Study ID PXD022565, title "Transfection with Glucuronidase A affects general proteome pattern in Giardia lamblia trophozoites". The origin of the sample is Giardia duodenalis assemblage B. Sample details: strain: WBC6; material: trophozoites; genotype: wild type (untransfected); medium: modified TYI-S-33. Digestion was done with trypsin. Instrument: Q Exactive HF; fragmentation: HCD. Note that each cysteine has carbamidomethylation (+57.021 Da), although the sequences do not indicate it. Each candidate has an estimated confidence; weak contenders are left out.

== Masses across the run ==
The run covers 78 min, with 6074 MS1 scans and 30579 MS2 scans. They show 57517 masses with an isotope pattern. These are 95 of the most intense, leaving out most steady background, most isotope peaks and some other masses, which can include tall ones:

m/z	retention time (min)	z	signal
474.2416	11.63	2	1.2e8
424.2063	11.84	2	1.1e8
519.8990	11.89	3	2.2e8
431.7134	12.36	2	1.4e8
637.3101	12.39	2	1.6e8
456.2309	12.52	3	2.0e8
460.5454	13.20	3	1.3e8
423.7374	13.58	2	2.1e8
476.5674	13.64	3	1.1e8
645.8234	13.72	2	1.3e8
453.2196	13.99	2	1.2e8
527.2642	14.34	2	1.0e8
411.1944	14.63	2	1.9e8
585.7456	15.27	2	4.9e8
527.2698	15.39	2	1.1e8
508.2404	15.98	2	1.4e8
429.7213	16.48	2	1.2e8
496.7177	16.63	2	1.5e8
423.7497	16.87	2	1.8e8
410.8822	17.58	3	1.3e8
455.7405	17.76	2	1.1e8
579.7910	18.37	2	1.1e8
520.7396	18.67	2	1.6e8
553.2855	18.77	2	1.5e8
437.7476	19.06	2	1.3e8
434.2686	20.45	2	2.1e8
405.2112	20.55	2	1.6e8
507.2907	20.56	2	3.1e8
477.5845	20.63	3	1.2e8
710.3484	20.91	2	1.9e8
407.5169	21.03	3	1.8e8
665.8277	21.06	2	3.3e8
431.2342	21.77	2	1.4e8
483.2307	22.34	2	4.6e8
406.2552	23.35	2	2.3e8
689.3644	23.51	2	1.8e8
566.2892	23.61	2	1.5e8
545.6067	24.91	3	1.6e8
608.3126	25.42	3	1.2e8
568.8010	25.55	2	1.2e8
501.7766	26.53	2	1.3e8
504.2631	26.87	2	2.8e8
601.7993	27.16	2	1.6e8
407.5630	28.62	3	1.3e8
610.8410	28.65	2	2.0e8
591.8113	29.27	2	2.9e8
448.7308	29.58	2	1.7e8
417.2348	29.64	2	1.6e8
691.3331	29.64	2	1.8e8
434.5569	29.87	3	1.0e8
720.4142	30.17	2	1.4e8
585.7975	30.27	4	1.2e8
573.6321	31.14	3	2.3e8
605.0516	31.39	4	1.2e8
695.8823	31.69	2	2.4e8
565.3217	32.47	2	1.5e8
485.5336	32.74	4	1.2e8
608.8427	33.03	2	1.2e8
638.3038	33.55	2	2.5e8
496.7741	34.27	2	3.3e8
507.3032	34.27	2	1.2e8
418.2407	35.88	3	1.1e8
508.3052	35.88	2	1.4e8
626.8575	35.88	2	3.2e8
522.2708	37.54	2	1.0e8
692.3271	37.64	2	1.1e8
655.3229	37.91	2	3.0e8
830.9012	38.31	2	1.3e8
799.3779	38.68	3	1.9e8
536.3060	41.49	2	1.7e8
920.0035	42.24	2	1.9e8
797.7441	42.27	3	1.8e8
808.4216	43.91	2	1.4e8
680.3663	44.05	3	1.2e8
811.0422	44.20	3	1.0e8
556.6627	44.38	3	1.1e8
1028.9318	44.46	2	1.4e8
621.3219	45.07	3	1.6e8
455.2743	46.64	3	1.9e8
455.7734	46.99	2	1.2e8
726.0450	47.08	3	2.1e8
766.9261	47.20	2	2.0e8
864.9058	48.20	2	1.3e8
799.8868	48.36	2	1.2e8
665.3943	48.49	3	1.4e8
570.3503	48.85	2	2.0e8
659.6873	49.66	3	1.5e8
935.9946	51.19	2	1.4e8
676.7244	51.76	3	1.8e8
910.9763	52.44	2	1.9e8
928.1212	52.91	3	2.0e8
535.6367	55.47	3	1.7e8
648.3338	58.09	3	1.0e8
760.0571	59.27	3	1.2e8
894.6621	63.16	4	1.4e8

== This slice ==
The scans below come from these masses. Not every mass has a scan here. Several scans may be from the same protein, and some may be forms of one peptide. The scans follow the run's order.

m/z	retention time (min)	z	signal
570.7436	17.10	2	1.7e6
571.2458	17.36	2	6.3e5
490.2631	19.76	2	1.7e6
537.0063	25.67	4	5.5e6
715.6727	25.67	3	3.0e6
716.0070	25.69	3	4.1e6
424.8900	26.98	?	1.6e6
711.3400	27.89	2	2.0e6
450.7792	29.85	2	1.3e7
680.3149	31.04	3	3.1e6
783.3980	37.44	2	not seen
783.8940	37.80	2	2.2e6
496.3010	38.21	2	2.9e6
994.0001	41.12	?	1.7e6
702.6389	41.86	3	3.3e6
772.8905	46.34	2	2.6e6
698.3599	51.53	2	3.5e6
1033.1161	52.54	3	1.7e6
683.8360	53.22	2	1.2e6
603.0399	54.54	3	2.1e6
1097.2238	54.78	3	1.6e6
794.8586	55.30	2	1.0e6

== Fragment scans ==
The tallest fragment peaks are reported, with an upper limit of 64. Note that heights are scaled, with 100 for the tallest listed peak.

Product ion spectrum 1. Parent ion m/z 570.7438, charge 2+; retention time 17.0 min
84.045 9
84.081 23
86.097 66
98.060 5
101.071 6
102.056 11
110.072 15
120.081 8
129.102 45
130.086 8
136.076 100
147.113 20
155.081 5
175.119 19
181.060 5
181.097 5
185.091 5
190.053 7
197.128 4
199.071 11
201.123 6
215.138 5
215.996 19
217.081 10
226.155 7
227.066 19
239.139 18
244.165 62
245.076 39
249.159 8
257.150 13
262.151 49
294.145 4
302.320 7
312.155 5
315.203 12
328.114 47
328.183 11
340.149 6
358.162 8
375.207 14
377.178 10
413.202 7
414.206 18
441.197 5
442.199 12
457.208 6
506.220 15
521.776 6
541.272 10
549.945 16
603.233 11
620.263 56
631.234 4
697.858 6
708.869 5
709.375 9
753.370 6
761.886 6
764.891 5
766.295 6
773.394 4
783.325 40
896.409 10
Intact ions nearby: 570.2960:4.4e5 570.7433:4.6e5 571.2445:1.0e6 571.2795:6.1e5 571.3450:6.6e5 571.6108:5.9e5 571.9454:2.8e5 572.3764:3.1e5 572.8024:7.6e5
Interpreted peaks: 175.12 (y1), 262.15 (y2), 377.18 (y3), 506.22 (y4), 620.26 (y5), 783.33 (y6), 896.41 (y7), 245.08 (b2), 358.16 (b3), 603.23 (y5-NH3), 766.30 (y6-NH3), 227.07 (b2-H2O), 340.15 (b3-H2O), 102.06 (a1), 217.08 (a2), 84.05 (immonium E-H2O), 86.10 (immonium L/I), 136.08 (immonium Y)
ID: EDLYNEDSR
Probability: 99%
Lower-ranked matches: none close
Protein: 4-alpha-glucanotransferase/ amylo-alpha-1/6-glucosidase (QR46_0161, A0A132P0Q4)

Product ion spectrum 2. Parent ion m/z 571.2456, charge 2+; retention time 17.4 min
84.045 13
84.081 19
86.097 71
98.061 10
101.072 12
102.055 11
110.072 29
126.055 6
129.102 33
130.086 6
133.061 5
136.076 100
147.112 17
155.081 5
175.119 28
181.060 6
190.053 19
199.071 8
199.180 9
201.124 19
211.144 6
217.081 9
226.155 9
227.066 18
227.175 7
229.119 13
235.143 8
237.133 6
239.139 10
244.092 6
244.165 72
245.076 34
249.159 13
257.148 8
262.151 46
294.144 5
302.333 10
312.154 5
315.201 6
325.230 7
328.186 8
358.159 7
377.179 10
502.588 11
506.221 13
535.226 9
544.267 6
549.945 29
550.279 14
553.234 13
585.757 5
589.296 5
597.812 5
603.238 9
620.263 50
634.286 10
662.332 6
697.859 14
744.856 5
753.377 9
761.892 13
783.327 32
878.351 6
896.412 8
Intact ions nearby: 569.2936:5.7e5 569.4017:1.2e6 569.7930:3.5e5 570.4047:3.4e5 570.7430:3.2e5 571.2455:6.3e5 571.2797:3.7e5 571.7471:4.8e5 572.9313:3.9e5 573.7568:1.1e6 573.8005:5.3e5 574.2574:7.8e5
Interpreted peaks: 175.12 (y1), 262.15 (y2), 377.18 (y3), 506.22 (y4), 620.26 (y5), 783.33 (y6), 896.41 (y7), 245.08 (b2), 358.16 (b3), 603.24 (y5-NH3), 227.07 (b2-H2O), 102.06 (a1), 217.08 (a2), 201.12 (DL-CO internal), 229.12 (DL internal), 244.09 (NE internal), 84.05 (immonium E-H2O), 86.10 (immonium L/I), 136.08 (immonium Y)
ID: EDLYNEDSR picked at isotope +1
Probability: 99%
Lower-ranked matches: none close
Protein: 4-alpha-glucanotransferase/ amylo-alpha-1/6-glucosidase (QR46_0161, A0A132P0Q4)

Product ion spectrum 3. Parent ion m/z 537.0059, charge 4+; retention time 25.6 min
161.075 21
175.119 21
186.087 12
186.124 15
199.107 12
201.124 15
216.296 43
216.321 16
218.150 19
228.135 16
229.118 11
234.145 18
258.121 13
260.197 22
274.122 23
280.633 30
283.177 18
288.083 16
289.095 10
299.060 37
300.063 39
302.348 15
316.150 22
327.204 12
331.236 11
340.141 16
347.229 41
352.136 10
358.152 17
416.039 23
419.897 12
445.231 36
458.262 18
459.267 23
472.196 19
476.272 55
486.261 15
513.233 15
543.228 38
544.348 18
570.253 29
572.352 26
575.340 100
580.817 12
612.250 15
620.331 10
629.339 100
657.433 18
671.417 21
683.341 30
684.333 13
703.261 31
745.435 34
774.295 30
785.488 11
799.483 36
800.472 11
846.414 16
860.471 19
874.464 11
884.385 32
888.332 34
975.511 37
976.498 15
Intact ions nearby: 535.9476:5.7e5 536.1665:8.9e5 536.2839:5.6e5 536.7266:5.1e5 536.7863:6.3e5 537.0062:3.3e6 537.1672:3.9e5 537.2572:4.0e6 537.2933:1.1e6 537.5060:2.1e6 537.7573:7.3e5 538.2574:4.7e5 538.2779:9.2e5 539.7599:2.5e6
Interpreted peaks: 260.20 (y2), 347.23 (y3), 476.27 (y4), 575.34 (y5), 745.44 (y7), 860.47 (y8), 975.51 (y9), 580.82 (y11^2), 629.34 (y12^2), 419.90 (y12^3), 358.15 (b3), 472.20 (b4), 543.23 (b5), 703.26 (b6), 352.14 (b6^2), 774.30 (b7), 888.33 (b8), 458.26 (y4-H2O), 620.33 (y12-H2O^2), 340.14 (b3-H2O), 186.09 (NA internal), 186.12 (GK internal), 201.12 (SL internal), 229.12 (VE internal), 283.18 (PGK internal), 288.08 (DDG internal), 316.15 (VES internal), 513.23 (PGKDD internal), 570.25 (PGKDDG internal)
ID: GYHNACANPGKDDGIVESLK
Probability: 99%
Lower-ranked matches: none close
Looks chimeric with: LCQVLGVQR [z=2] - 175.12 (y1), 274.12 (b2), 459.27 (y4), 572.35 (y5), 671.42 (y6), 799.48 (y7)

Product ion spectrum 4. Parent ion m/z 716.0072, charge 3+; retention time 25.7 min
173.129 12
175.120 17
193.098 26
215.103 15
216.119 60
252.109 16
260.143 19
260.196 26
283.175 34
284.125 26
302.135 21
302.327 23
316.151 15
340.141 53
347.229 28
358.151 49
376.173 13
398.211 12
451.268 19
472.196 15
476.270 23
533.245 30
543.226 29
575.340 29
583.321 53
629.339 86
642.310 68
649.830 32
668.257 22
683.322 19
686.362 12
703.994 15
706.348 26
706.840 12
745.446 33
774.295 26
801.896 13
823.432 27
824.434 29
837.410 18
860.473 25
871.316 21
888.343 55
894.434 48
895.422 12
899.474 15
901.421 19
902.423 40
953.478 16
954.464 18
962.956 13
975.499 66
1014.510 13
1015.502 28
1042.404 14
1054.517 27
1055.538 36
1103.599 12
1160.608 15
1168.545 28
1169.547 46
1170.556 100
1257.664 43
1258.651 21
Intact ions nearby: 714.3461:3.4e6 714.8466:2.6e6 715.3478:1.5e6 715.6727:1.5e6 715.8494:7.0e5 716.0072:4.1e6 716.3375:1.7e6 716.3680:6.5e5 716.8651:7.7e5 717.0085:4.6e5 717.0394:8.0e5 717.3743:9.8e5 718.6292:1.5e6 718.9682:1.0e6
Interpreted peaks: 260.20 (y2), 347.23 (y3), 476.27 (y4), 575.34 (y5), 745.45 (y7), 860.47 (y8), 975.50 (y9), 1103.60 (y10), 1160.61 (y11), 1257.66 (y12), 629.34 (y12^2), 686.36 (y13^2), 801.90 (y15^2), 837.41 (y16^2), 894.43 (y17^2), 962.96 (y18^2), 642.31 (y18^3), 358.15 (b3), 472.20 (b4), 543.23 (b5), 774.30 (b7), 888.34 (b8), 1042.40 (b10), 340.14 (b3-H2O), 871.32 (b8-NH3), 193.10 (a2), 252.11 (HN internal), 283.18 (PGK internal), 316.15 (VES internal)
ID: GYHNACANPGKDDGIVESLK picked at isotope +1
Probability: 99%
Lower-ranked matches: none close

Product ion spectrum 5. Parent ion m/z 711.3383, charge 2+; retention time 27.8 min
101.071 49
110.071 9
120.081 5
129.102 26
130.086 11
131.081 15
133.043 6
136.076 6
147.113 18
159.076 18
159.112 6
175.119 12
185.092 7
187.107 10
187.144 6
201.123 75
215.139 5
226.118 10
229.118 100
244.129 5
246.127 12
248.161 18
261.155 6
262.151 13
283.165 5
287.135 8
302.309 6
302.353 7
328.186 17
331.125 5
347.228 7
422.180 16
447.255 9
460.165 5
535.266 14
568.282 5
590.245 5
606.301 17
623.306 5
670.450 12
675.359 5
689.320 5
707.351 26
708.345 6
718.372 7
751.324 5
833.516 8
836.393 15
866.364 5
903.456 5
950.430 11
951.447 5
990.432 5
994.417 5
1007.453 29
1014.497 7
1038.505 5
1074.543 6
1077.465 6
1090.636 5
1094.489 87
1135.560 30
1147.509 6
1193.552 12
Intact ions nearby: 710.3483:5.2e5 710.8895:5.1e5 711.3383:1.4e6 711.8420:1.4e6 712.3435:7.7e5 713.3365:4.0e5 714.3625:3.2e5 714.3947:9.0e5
Interpreted peaks: 175.12 (y1), 262.15 (y2), 422.18 (y3), 535.27 (y4), 606.30 (y5), 707.35 (y6), 836.39 (y7), 950.43 (y8), 1007.45 (y9), 1094.49 (y10), 1193.55 (y11), 229.12 (b2), 328.19 (b3), 990.43 (y9-NH3), 1077.47 (y10-NH3), 201.12 (a2), 159.11 (VS-CO internal), 187.11 (VS internal), 226.12 (VSG-H2O internal), 244.13 (VSG internal), 133.04 (immonium C(cam))
ID: DLVSGNETALCSR
Probability: 99%
Lower-ranked matches: none close
Protein: 4-alpha-glucanotransferase/ amylo-alpha-1/6-glucosidase (QR46_0161, A0A132P0Q4)
Looks chimeric with: SDQEKYPLIVTK [z=2] - 147.11 (y1), 248.16 (y2), 331.13 (b3), 347.23 (y3), 460.17 (b4), 670.45 (y6), 751.32 (b6), 833.52 (y7), 1074.54 (b9)

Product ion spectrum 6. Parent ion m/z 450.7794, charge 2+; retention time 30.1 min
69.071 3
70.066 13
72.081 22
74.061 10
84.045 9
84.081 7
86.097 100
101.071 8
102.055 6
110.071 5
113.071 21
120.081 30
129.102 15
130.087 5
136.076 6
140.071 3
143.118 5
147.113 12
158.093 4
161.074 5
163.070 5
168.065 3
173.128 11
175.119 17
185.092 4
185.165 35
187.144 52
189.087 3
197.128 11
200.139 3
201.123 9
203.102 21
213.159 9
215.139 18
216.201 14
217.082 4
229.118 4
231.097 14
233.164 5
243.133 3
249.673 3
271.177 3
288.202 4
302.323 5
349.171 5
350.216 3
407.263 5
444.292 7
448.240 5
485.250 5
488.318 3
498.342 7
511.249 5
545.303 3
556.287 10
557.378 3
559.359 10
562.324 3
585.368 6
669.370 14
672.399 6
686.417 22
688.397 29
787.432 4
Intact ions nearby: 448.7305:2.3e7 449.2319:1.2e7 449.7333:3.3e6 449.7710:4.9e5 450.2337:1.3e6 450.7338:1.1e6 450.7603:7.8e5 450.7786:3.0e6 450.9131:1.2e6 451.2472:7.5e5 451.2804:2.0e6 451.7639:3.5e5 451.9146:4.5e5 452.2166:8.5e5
Interpreted peaks: 175.12 (y1), 288.20 (y2), 488.32 (y4), 559.36 (y5), 688.40 (y6), 213.16 (b2), 158.09 (y1-NH3), 271.18 (y2-NH3), 185.17 (a2), 72.08 (immonium V), 84.05 (immonium E-H2O), 86.10 (immonium L/I), 102.06 (immonium E)
ID: VIEASILR
Probability: 75%
Lower-ranked matches: TLTSPLIR 10%
Protein: 4-alpha-glucanotransferase/ amylo-alpha-1/6-glucosidase (QR46_0161, A0A132P0Q4), if the peptide is right

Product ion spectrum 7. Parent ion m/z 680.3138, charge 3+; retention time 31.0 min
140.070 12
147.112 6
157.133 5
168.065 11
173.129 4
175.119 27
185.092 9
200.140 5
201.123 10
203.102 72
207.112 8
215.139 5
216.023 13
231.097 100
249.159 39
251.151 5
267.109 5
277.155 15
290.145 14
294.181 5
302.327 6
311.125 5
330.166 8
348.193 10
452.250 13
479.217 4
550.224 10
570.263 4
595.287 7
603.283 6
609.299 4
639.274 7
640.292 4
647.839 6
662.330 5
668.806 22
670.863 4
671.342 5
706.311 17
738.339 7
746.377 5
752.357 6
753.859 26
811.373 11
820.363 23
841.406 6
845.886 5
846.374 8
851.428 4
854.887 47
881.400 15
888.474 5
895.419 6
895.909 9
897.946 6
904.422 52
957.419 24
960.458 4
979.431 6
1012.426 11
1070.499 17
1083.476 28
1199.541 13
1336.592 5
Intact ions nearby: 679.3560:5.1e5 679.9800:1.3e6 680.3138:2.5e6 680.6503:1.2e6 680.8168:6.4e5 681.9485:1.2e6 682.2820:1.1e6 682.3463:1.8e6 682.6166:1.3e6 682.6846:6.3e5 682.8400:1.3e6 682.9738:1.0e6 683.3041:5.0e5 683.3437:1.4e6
Interpreted peaks: 175.12 (y1), 290.15 (y2), 550.22 (y4), 706.31 (y6), 820.36 (y7), 957.42 (y8), 479.22 (y8^2), 1070.50 (y9), 1199.54 (y10), 1336.59 (y11), 668.81 (y11^2), 753.86 (y13^2), 811.37 (y14^2), 854.89 (y15^2), 570.26 (y15^3), 904.42 (y16^2), 603.28 (y16^3), 231.10 (b2), 330.17 (b3), 267.11 (y4-NH3^2), 845.89 (y15-H2O^2), 846.37 (y15-NH3^2), 895.42 (y16-H2O^2), 895.91 (y16-NH3^2), 203.10 (a2), 251.15 (LH internal)
ID: TEVSDGLHELHNGVMEDR picked at isotope +1
Probability: 99%
Lower-ranked matches: none close
Protein: 4-alpha-glucanotransferase/ amylo-alpha-1/6-glucosidase (QR46_0161, A0A132P0Q4)

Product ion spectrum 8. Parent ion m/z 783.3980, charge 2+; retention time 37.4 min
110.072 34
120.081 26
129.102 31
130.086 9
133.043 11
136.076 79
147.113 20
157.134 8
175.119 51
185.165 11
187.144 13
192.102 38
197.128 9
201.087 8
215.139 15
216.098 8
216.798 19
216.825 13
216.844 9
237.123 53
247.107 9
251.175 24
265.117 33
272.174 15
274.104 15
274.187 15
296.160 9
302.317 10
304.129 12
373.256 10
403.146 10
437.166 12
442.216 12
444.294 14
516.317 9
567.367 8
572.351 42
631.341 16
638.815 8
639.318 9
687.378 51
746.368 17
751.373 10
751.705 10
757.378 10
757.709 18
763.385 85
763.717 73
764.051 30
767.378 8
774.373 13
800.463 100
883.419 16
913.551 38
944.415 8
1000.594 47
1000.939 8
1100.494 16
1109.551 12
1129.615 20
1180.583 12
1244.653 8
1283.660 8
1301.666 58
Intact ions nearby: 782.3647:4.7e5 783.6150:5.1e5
Interpreted peaks: 175.12 (y1), 274.19 (y2), 373.26 (y3), 444.29 (y4), 572.35 (y5), 687.38 (y6), 800.46 (y7), 913.55 (y8), 1129.62 (y10), 1244.65 (y11), 1301.67 (y12), 265.12 (b2), 437.17 (b4), 1283.66 (y12-H2O), 247.11 (b2-H2O), 304.13 (b3-H2O), 237.12 (a2), 274.10 (TGD internal), 403.15 (TGDE internal), 136.08 (immonium Y)
ID: YTGDESILDQAVVR
Probability: 90%
Lower-ranked matches: none close
Protein: 4-alpha-glucanotransferase/ amylo-alpha-1/6-glucosidase (QR46_0161, A0A132P0Q4)

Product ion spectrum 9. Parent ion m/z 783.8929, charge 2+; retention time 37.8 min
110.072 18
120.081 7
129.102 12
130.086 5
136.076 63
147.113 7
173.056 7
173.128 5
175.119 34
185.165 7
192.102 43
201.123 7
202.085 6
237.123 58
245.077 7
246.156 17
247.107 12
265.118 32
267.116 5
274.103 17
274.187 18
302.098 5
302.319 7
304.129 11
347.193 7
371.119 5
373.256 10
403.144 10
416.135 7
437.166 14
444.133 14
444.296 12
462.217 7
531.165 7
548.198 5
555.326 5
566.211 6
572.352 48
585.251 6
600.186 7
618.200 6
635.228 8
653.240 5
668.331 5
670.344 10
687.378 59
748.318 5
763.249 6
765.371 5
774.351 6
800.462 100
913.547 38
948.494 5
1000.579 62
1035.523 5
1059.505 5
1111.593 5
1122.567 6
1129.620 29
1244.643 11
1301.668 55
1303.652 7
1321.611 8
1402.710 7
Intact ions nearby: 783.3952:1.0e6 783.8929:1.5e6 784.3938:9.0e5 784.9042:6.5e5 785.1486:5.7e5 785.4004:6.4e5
Interpreted peaks: 175.12 (y1), 274.19 (y2), 373.26 (y3), 444.30 (y4), 572.35 (y5), 687.38 (y6), 800.46 (y7), 913.55 (y8), 1000.58 (y9), 1129.62 (y10), 1244.64 (y11), 1301.67 (y12), 1402.71 (y13), 265.12 (b2), 437.17 (b4), 566.21 (b5), 653.24 (b6), 555.33 (y5-NH3), 247.11 (b2-H2O), 304.13 (b3-H2O), 548.20 (b5-H2O), 635.23 (b6-H2O), 748.32 (b7-H2O), 237.12 (a2), 173.06 (GD internal), 173.13 (SI-CO internal), 201.12 (SI internal), 245.08 (DE internal), 274.10 (TGD internal), 302.10 (GDE internal), 403.14 (TGDE internal), 136.08 (immonium Y)
ID: YTGDESILDQAVVR picked at isotope +1
Probability: 99%
Lower-ranked matches: none close
Protein: 4-alpha-glucanotransferase/ amylo-alpha-1/6-glucosidase (QR46_0161, A0A132P0Q4)

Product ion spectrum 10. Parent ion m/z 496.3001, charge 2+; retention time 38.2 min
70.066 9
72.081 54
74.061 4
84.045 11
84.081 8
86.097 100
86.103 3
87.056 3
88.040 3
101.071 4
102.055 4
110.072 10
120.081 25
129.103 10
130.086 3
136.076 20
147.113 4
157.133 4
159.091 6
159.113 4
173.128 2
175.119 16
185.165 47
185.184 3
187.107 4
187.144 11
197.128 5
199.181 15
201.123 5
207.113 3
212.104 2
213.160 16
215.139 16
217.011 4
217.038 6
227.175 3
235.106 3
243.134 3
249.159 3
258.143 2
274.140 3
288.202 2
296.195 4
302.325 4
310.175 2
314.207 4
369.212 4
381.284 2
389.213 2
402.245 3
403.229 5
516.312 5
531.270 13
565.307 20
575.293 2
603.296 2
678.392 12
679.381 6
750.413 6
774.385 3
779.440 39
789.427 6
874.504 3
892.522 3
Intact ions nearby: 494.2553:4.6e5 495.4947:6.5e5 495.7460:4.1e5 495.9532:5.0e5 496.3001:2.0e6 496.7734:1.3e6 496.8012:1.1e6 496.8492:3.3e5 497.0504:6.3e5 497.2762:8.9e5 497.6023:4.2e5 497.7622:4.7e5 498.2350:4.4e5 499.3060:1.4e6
Interpreted peaks: 175.12 (y1), 288.20 (y2), 402.25 (y3), 565.31 (y4), 678.39 (y5), 779.44 (y6), 892.52 (y7), 213.16 (b2), 314.21 (b3), 296.20 (b3-H2O), 185.17 (a2), 187.14 (LT-CO internal), 197.13 (LT-H2O internal), 215.14 (LT internal), 72.08 (immonium V), 74.06 (immonium T), 86.10 (immonium L/I), 87.06 (immonium N), 136.08 (immonium Y)
ID: VLTLYNLR
Probability: 99%
Lower-ranked matches: none close
Protein: 4-alpha-glucanotransferase/ amylo-alpha-1/6-glucosidase (QR46_0161, A0A132P0Q4)
Looks chimeric with: ELAYLIDR [z=2] - 243.13 (b2), 403.23 (y3), 516.31 (y4), 679.38 (y5), 750.41 (y6)

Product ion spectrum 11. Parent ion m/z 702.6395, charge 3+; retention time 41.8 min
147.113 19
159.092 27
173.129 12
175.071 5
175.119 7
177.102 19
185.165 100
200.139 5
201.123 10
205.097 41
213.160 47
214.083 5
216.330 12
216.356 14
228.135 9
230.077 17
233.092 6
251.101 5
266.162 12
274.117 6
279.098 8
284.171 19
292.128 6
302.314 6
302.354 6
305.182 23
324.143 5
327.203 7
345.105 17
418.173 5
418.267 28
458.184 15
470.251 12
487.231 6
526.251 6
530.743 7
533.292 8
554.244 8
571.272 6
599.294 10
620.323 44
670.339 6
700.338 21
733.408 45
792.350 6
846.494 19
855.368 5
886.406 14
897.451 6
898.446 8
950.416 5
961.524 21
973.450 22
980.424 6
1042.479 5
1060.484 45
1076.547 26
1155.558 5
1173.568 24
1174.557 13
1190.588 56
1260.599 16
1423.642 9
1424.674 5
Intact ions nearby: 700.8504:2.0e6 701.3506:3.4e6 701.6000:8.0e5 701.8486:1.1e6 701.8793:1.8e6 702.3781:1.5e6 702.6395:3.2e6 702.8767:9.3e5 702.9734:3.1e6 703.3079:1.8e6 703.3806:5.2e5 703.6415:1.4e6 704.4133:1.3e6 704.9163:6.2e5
Interpreted peaks: 147.11 (y1), 284.17 (y2), 470.25 (y3), 599.29 (y4), 700.34 (y5), 973.45 (y7), 487.23 (y7^2), 1060.48 (y8), 530.74 (y8^2), 1173.57 (y9), 1260.60 (y10), 792.35 (y12^2), 205.10 (b2), 292.13 (b3), 266.16 (y2-H2O), 1042.48 (y8-H2O), 1155.56 (y9-H2O), 855.37 (y14-H2O^2), 274.12 (b3-H2O), 418.17 (b5-H2O), 177.10 (a2), 159.09 (immonium W)
ID: FGSSGSCYSLSSWTEWHK
Probability: 99%
Lower-ranked matches: none close
Protein: 4-alpha-glucanotransferase/ amylo-alpha-1/6-glucosidase (QR46_0161, A0A132P0Q4)
Looks chimeric with: VLNDDLLSDIGTK [z=2] - 213.16 (b2), 305.18 (y3), 327.20 (b3), 418.27 (y4), 533.29 (y5), 620.32 (y6), 670.34 (b6), 733.41 (y7), 846.49 (y8), 961.52 (y9), 1076.55 (y10), 1190.59 (y11)

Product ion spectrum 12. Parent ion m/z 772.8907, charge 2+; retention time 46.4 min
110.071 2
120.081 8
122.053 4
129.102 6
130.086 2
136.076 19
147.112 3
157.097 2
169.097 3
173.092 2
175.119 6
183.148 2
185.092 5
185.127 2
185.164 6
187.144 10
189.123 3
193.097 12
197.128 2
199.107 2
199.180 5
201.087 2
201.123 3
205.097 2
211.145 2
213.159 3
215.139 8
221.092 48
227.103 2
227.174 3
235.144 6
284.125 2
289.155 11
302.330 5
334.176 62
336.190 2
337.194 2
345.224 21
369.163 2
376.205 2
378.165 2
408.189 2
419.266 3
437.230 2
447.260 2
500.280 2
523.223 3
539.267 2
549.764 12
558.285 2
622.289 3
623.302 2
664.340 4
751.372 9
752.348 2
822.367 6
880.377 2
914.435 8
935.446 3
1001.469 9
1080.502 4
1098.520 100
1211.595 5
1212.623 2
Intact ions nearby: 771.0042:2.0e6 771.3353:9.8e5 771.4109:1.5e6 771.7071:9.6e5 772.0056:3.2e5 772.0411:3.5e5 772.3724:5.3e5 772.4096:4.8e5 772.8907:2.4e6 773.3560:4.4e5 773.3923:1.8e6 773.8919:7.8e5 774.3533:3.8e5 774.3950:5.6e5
Interpreted peaks: 175.12 (y1), 345.22 (y3), 664.34 (y6), 751.37 (y7), 914.44 (y8), 1001.47 (y9), 1098.52 (y10), 549.76 (y10^2), 1211.60 (y11), 221.09 (b2), 334.18 (b3), 447.26 (b4), 1080.50 (y10-H2O), 193.10 (a2), 419.27 (a4), 157.10 (PS-CO internal), 183.15 (LP-CO internal), 185.09 (PS internal), 199.18 (LL-CO internal), 205.10 (GF internal), 211.15 (LP internal), 227.17 (LL internal), 120.08 (immonium F), 136.08 (immonium Y)
ID: GYLLPSYSGFDGIR
Probability: 99%
Lower-ranked matches: none close
Protein: 4-alpha-glucanotransferase/ amylo-alpha-1/6-glucosidase (QR46_0161, A0A132P0Q4)

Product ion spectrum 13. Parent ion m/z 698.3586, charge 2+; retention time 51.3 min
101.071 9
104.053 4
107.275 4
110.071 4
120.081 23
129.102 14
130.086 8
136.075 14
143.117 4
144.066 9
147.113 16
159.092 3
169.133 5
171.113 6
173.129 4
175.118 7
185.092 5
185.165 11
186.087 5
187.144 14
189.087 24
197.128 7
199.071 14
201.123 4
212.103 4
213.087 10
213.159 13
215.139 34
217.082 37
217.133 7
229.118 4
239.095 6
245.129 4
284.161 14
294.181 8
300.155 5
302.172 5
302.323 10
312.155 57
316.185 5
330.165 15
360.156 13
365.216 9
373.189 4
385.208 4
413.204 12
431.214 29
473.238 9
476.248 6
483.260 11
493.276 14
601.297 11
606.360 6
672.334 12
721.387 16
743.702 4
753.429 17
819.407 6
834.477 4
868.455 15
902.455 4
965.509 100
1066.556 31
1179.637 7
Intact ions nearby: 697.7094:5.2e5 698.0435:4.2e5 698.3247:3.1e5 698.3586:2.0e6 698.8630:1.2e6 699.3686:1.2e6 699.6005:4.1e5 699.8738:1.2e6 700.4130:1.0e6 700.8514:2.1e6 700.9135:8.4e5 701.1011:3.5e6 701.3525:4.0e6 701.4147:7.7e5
Interpreted peaks: 147.11 (y1), 294.18 (y2), 365.22 (y3), 493.28 (y4), 606.36 (y5), 753.43 (y6), 868.46 (y7), 965.51 (y8), 483.26 (y8^2), 1066.56 (y9), 1179.64 (y10), 217.08 (b2), 330.17 (b3), 431.21 (b4), 129.10 (y1-H2O), 130.09 (y1-NH3), 476.25 (y4-NH3), 199.07 (b2-H2O), 312.16 (b3-H2O), 413.20 (b4-H2O), 189.09 (a2), 302.17 (a3), 185.09 (PD-CO internal), 187.14 (TI-CO internal), 197.13 (TI-H2O internal), 213.09 (PD internal), 215.14 (TI internal), 316.19 (TIT internal), 360.16 (PDF internal), 473.24 (PDFL internal), 601.30 (PDFLQ internal), 672.33 (PDFLQA internal), 101.07 (immonium Q), 120.08 (immonium F)
ID: DTITPDFLQAFK
Probability: 99%
Lower-ranked matches: none close
Protein: 4-alpha-glucanotransferase/ amylo-alpha-1/6-glucosidase (QR46_0161, A0A132P0Q4)

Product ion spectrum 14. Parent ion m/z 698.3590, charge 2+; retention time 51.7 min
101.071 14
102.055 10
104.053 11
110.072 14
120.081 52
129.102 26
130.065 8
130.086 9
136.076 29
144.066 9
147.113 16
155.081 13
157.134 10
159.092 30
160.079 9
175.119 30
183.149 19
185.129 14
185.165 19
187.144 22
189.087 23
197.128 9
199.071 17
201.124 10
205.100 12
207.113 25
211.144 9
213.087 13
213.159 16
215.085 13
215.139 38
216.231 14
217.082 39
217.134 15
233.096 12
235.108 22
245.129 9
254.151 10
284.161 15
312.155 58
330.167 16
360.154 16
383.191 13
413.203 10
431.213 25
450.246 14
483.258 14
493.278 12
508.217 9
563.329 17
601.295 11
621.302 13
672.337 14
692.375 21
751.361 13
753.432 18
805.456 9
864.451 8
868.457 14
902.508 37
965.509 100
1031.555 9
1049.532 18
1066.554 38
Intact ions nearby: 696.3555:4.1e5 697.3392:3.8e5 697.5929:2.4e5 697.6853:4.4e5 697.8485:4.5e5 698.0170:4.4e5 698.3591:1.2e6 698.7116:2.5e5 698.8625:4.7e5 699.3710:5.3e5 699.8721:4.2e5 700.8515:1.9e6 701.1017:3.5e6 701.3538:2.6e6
The same precursor as scan 13 and at about the same time. Shared peaks include that scan's b4, y1, y4, y6, y7, y8, y8^2 and y9.
Interpreted peaks: 147.11 (y1), 493.28 (y4), 753.43 (y6), 868.46 (y7), 965.51 (y8), 483.26 (y8^2), 1066.55 (y9), 217.08 (b2), 330.17 (b3), 431.21 (b4), 129.10 (y1-H2O), 130.09 (y1-NH3), 1049.53 (y9-NH3), 199.07 (b2-H2O), 312.16 (b3-H2O), 413.20 (b4-H2O), 189.09 (a2), 360.15 (PDF internal), 601.30 (PDFLQ internal), 672.34 (PDFLQA internal), 101.07 (immonium Q), 120.08 (immonium F)
ID: DTITPDFLQAFK
Probability: 99%
Lower-ranked matches: none close
Protein: 4-alpha-glucanotransferase/ amylo-alpha-1/6-glucosidase (QR46_0161, A0A132P0Q4)

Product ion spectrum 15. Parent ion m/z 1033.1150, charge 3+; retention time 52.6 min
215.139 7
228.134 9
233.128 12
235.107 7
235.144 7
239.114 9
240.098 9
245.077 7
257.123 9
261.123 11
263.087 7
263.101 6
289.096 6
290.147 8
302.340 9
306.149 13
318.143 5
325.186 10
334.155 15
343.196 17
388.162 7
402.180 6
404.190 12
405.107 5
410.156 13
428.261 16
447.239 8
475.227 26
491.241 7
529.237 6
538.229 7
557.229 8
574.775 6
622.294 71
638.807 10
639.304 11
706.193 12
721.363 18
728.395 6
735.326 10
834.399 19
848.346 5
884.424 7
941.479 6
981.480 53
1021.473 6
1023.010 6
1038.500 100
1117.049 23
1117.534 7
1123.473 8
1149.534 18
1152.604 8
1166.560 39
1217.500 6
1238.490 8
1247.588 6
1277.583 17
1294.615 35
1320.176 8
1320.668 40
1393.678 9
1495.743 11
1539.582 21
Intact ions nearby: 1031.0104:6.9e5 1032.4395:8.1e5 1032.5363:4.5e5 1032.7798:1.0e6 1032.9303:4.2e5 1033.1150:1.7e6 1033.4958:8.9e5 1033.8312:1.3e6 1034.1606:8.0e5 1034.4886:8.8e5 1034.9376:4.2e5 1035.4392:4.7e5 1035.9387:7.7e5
Interpreted peaks: 290.15 (y2), 404.19 (y3), 475.23 (y4), 622.29 (y5), 721.36 (y6), 884.42 (y7), 981.48 (y8), 491.24 (y8^2), 1038.50 (y9), 1166.56 (y10), 1294.62 (y11), 1393.68 (y12), 334.16 (b2), 447.24 (b3), 735.33 (b5), 834.40 (b6), 1123.47 (b8), 1238.49 (b9), 1539.58 (b12), 1021.47 (y9-NH3), 1149.53 (y10-NH3), 574.78 (y10-H2O^2), 1277.58 (y11-NH3), 638.81 (y11-H2O^2), 639.30 (y11-NH3^2), 228.13 (QV internal), 233.13 (PY-CO internal), 245.08 (ED internal), 257.12 (QQ internal), 261.12 (PY internal), 289.10 (CQ internal), 318.14 (GPY internal), 388.16 (CQV internal), 402.18 (LCQ internal), 405.11 (CED internal)
ID: WFLCQVCEDEGDYVQQGPYVFANDR picked at isotope +2
Probability: 99%
Lower-ranked matches: none close
Protein: 4-alpha-glucanotransferase/ amylo-alpha-1/6-glucosidase (QR46_0161, A0A132P0Q4)

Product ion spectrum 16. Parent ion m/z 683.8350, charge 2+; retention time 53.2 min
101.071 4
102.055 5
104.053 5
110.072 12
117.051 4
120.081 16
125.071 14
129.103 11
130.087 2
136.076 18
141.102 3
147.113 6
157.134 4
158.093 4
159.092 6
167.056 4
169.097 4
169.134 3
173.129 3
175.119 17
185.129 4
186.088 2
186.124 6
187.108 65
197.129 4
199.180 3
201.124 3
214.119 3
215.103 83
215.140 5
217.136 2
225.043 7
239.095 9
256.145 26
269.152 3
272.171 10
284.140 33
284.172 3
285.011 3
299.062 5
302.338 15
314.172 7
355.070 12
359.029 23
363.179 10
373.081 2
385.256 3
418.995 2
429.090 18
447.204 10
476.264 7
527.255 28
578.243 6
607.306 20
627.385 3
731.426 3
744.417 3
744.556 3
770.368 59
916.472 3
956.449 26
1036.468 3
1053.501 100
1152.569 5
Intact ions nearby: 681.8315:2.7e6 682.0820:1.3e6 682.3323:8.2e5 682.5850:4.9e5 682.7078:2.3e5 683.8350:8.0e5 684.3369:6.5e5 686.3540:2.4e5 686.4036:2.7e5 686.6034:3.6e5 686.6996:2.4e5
Interpreted peaks: 175.12 (y1), 363.18 (y3), 476.26 (y4), 607.31 (y5), 770.37 (y6), 956.45 (y7), 1053.50 (y8), 527.26 (y8^2), 1152.57 (y9), 215.10 (b2), 314.17 (b3), 158.09 (y1-NH3), 1036.47 (y8-NH3), 187.11 (a2), 169.13 (VP-CO internal), 197.13 (VP internal), 256.15 (PW-CO internal), 284.14 (PW internal), 447.20 (PWY internal), 578.24 (PWYM internal), 104.05 (immonium M), 136.08 (immonium Y), 159.09 (immonium W)
ID: DVVPWYMIGMR
Probability: 99%
Lower-ranked matches: none close
Protein: 4-alpha-glucanotransferase/ amylo-alpha-1/6-glucosidase (QR46_0161, A0A132P0Q4)

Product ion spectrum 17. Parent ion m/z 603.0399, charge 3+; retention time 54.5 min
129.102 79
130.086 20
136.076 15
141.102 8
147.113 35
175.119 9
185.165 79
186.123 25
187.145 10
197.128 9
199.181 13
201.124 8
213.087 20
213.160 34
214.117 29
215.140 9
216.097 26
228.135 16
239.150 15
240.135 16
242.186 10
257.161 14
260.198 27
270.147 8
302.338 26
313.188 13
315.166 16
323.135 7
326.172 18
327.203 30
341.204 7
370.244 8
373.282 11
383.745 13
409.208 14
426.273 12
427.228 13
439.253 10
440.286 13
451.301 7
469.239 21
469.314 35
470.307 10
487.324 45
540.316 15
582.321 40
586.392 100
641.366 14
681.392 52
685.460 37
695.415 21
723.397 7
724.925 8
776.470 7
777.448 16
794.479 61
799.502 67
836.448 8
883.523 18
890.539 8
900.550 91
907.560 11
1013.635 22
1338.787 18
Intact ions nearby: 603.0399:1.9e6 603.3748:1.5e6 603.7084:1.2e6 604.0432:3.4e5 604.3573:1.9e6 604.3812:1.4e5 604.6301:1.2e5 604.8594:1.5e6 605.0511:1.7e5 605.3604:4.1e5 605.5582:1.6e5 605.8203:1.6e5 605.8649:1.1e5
Interpreted peaks: 147.11 (y1), 260.20 (y2), 373.28 (y3), 187.15 (y3^2), 487.32 (y4), 586.39 (y5), 685.46 (y6), 799.50 (y7), 900.55 (y8), 1013.64 (y9), 1338.79 (y12), 213.16 (b2), 469.31 (b4), 681.39 (b6), 794.48 (b7), 907.56 (b8), 129.10 (y1-H2O), 130.09 (y1-NH3), 242.19 (y2-H2O), 883.52 (y8-NH3), 724.93 (y13-H2O^2), 451.30 (b4-H2O), 776.47 (b7-H2O), 777.45 (b7-NH3), 890.54 (b8-NH3), 185.17 (a2), 186.12 (NV-CO internal), 197.13 (LT-H2O internal), 213.09 (PD internal), 214.12 (NV internal), 215.14 (LT internal), 216.10 (TN internal), 228.14 (NL internal), 257.16 (KQ internal), 313.19 (NVV internal), 315.17 (TNV internal), 326.17 (PDI internal), 327.20 (VNL internal), 370.24 (LKQ internal), 426.27 (VVNL internal), 427.23 (NVVN internal), 439.25 (PDIL internal), 440.29 (VNLI internal), 469.24 (KQPD internal)
ID: VLKQPDILTNVVNLIK
Probability: 99%
Lower-ranked matches: none close

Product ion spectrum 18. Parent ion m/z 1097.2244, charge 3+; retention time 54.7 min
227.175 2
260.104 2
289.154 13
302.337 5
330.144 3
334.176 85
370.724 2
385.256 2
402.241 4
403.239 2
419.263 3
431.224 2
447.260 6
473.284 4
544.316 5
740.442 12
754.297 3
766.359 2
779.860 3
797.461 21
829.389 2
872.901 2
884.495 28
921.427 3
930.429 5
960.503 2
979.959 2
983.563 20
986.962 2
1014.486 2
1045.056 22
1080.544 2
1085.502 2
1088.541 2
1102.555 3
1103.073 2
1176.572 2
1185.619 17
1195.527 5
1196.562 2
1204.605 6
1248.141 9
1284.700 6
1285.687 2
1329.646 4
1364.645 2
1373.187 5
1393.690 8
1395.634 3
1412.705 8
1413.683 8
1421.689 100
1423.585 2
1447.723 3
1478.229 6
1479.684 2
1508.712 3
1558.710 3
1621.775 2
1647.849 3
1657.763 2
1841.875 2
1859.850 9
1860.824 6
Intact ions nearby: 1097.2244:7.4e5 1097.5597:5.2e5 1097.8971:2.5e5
Interpreted peaks: 402.24 (y3), 473.28 (y4), 740.44 (y7), 370.72 (y7^2), 797.46 (y8), 884.50 (y9), 983.56 (y10), 1185.62 (y12), 1284.70 (y13), 1647.85 (y16), 1045.06 (y20^2), 1102.56 (y21^2), 1204.61 (y23^2), 1248.14 (y24^2), 1329.65 (y25^2), 1421.69 (y27^2), 1478.23 (y28^2), 334.18 (b3), 447.26 (b4), 544.32 (b5), 1841.88 (b17), 1373.19 (b26^2), 1412.71 (y27-H2O^2), 1364.65 (b26-NH3^2), 419.26 (a4), 227.18 (LL internal)
ID: GYLLPSYSGFDGIRDSLYVSDVSGPVAANIR picked at isotope +1
Probability: 99%
Lower-ranked matches: none close
Protein: 4-alpha-glucanotransferase/ amylo-alpha-1/6-glucosidase (QR46_0161, A0A132P0Q4)

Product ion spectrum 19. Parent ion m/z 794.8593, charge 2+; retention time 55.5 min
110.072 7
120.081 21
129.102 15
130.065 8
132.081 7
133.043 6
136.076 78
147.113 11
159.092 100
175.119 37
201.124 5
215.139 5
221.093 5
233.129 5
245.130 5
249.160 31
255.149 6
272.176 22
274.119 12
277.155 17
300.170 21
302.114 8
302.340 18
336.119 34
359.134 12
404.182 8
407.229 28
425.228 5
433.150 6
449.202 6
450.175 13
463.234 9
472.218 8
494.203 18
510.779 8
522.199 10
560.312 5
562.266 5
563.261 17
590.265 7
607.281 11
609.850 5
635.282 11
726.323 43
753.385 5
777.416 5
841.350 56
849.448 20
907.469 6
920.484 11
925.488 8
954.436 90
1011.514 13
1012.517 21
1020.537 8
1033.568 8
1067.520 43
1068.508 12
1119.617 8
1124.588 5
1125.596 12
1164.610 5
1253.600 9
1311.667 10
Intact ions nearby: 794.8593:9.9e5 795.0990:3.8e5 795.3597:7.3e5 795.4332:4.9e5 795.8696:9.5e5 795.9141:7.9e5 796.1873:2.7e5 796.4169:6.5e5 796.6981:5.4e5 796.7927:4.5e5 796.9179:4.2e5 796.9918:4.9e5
Interpreted peaks: 175.12 (y1), 450.18 (y3), 563.26 (y4), 726.32 (y5), 841.35 (y6), 954.44 (y7), 1067.52 (y8), 1253.60 (y9), 221.09 (b2), 336.12 (b3), 522.20 (b4), 635.28 (b5), 433.15 (y3-NH3), 494.20 (a4), 249.16 (YI-CO internal), 272.18 (WL-CO internal), 274.12 (DW-CO internal), 277.16 (YI internal), 300.17 (WL internal), 302.11 (DW internal), 359.13 (GDW internal), 472.22 (GDWL internal), 133.04 (immonium C(cam)), 136.08 (immonium Y), 159.09 (immonium W)
ID: YGDWLIDYICDR
Probability: 50%
Lower-ranked matches: YGDWLLDYICDR 50%
Protein: 4-alpha-glucanotransferase/ amylo-alpha-1/6-glucosidase (QR46_0161, A0A132P0Q4)

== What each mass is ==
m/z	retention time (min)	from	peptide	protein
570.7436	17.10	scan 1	EDLYNEDSR	4-alpha-glucanotransferase/ amylo-alpha-1/6-glucosidase (A0A132P0Q4)
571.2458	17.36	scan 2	EDLYNEDSR picked at isotope +1	4-alpha-glucanotransferase/ amylo-alpha-1/6-glucosidase (A0A132P0Q4)
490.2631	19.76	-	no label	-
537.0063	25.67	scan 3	GYHNACANPGKDDGIVESLK	-
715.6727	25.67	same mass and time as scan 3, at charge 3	GYHNACANPGKDDGIVESLK	-
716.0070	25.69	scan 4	GYHNACANPGKDDGIVESLK picked at isotope +1	-
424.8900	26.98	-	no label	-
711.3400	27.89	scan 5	DLVSGNETALCSR	4-alpha-glucanotransferase/ amylo-alpha-1/6-glucosidase (A0A132P0Q4)
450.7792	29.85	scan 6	VIEASILR (uncertain)	4-alpha-glucanotransferase/ amylo-alpha-1/6-glucosidase (A0A132P0Q4), if the peptide is right
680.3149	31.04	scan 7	TEVSDGLHELHNGVMEDR picked at isotope +1	4-alpha-glucanotransferase/ amylo-alpha-1/6-glucosidase (A0A132P0Q4)
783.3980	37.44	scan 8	YTGDESILDQAVVR	4-alpha-glucanotransferase/ amylo-alpha-1/6-glucosidase (A0A132P0Q4)
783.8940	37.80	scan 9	YTGDESILDQAVVR picked at isotope +1	4-alpha-glucanotransferase/ amylo-alpha-1/6-glucosidase (A0A132P0Q4)
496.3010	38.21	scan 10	VLTLYNLR	4-alpha-glucanotransferase/ amylo-alpha-1/6-glucosidase (A0A132P0Q4)
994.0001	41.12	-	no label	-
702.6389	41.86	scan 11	FGSSGSCYSLSSWTEWHK	4-alpha-glucanotransferase/ amylo-alpha-1/6-glucosidase (A0A132P0Q4)
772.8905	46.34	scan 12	GYLLPSYSGFDGIR	4-alpha-glucanotransferase/ amylo-alpha-1/6-glucosidase (A0A132P0Q4)
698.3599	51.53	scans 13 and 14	DTITPDFLQAFK	4-alpha-glucanotransferase/ amylo-alpha-1/6-glucosidase (A0A132P0Q4)
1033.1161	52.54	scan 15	WFLCQVCEDEGDYVQQGPYVFANDR picked at isotope +2	4-alpha-glucanotransferase/ amylo-alpha-1/6-glucosidase (A0A132P0Q4)
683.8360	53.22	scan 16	DVVPWYMIGMR	4-alpha-glucanotransferase/ amylo-alpha-1/6-glucosidase (A0A132P0Q4)
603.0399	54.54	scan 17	VLKQPDILTNVVNLIK	-
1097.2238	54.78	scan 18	GYLLPSYSGFDGIRDSLYVSDVSGPVAANIR picked at isotope +1	4-alpha-glucanotransferase/ amylo-alpha-1/6-glucosidase (A0A132P0Q4)
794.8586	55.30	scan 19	YGDWLIDYICDR (I or L uncertain)	4-alpha-glucanotransferase/ amylo-alpha-1/6-glucosidase (A0A132P0Q4)

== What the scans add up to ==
- Scans 1, 2, 5, 7, 8, 9, 10, 11, 12, 13, 14, 15, 16, 18 and 19: 12 peptides of 4-alpha-glucanotransferase/ amylo-alpha-1/6-glucosidase (QR46_0161, A0A132P0Q4). These scans cover residues 166-183, 315-322, 989-1056, 1194-1202, 1292-1305, 1326-1338, 1512-1523, 1567-1584 and 1607-1617 of its 1731 residues. Scan 6 may belong here too.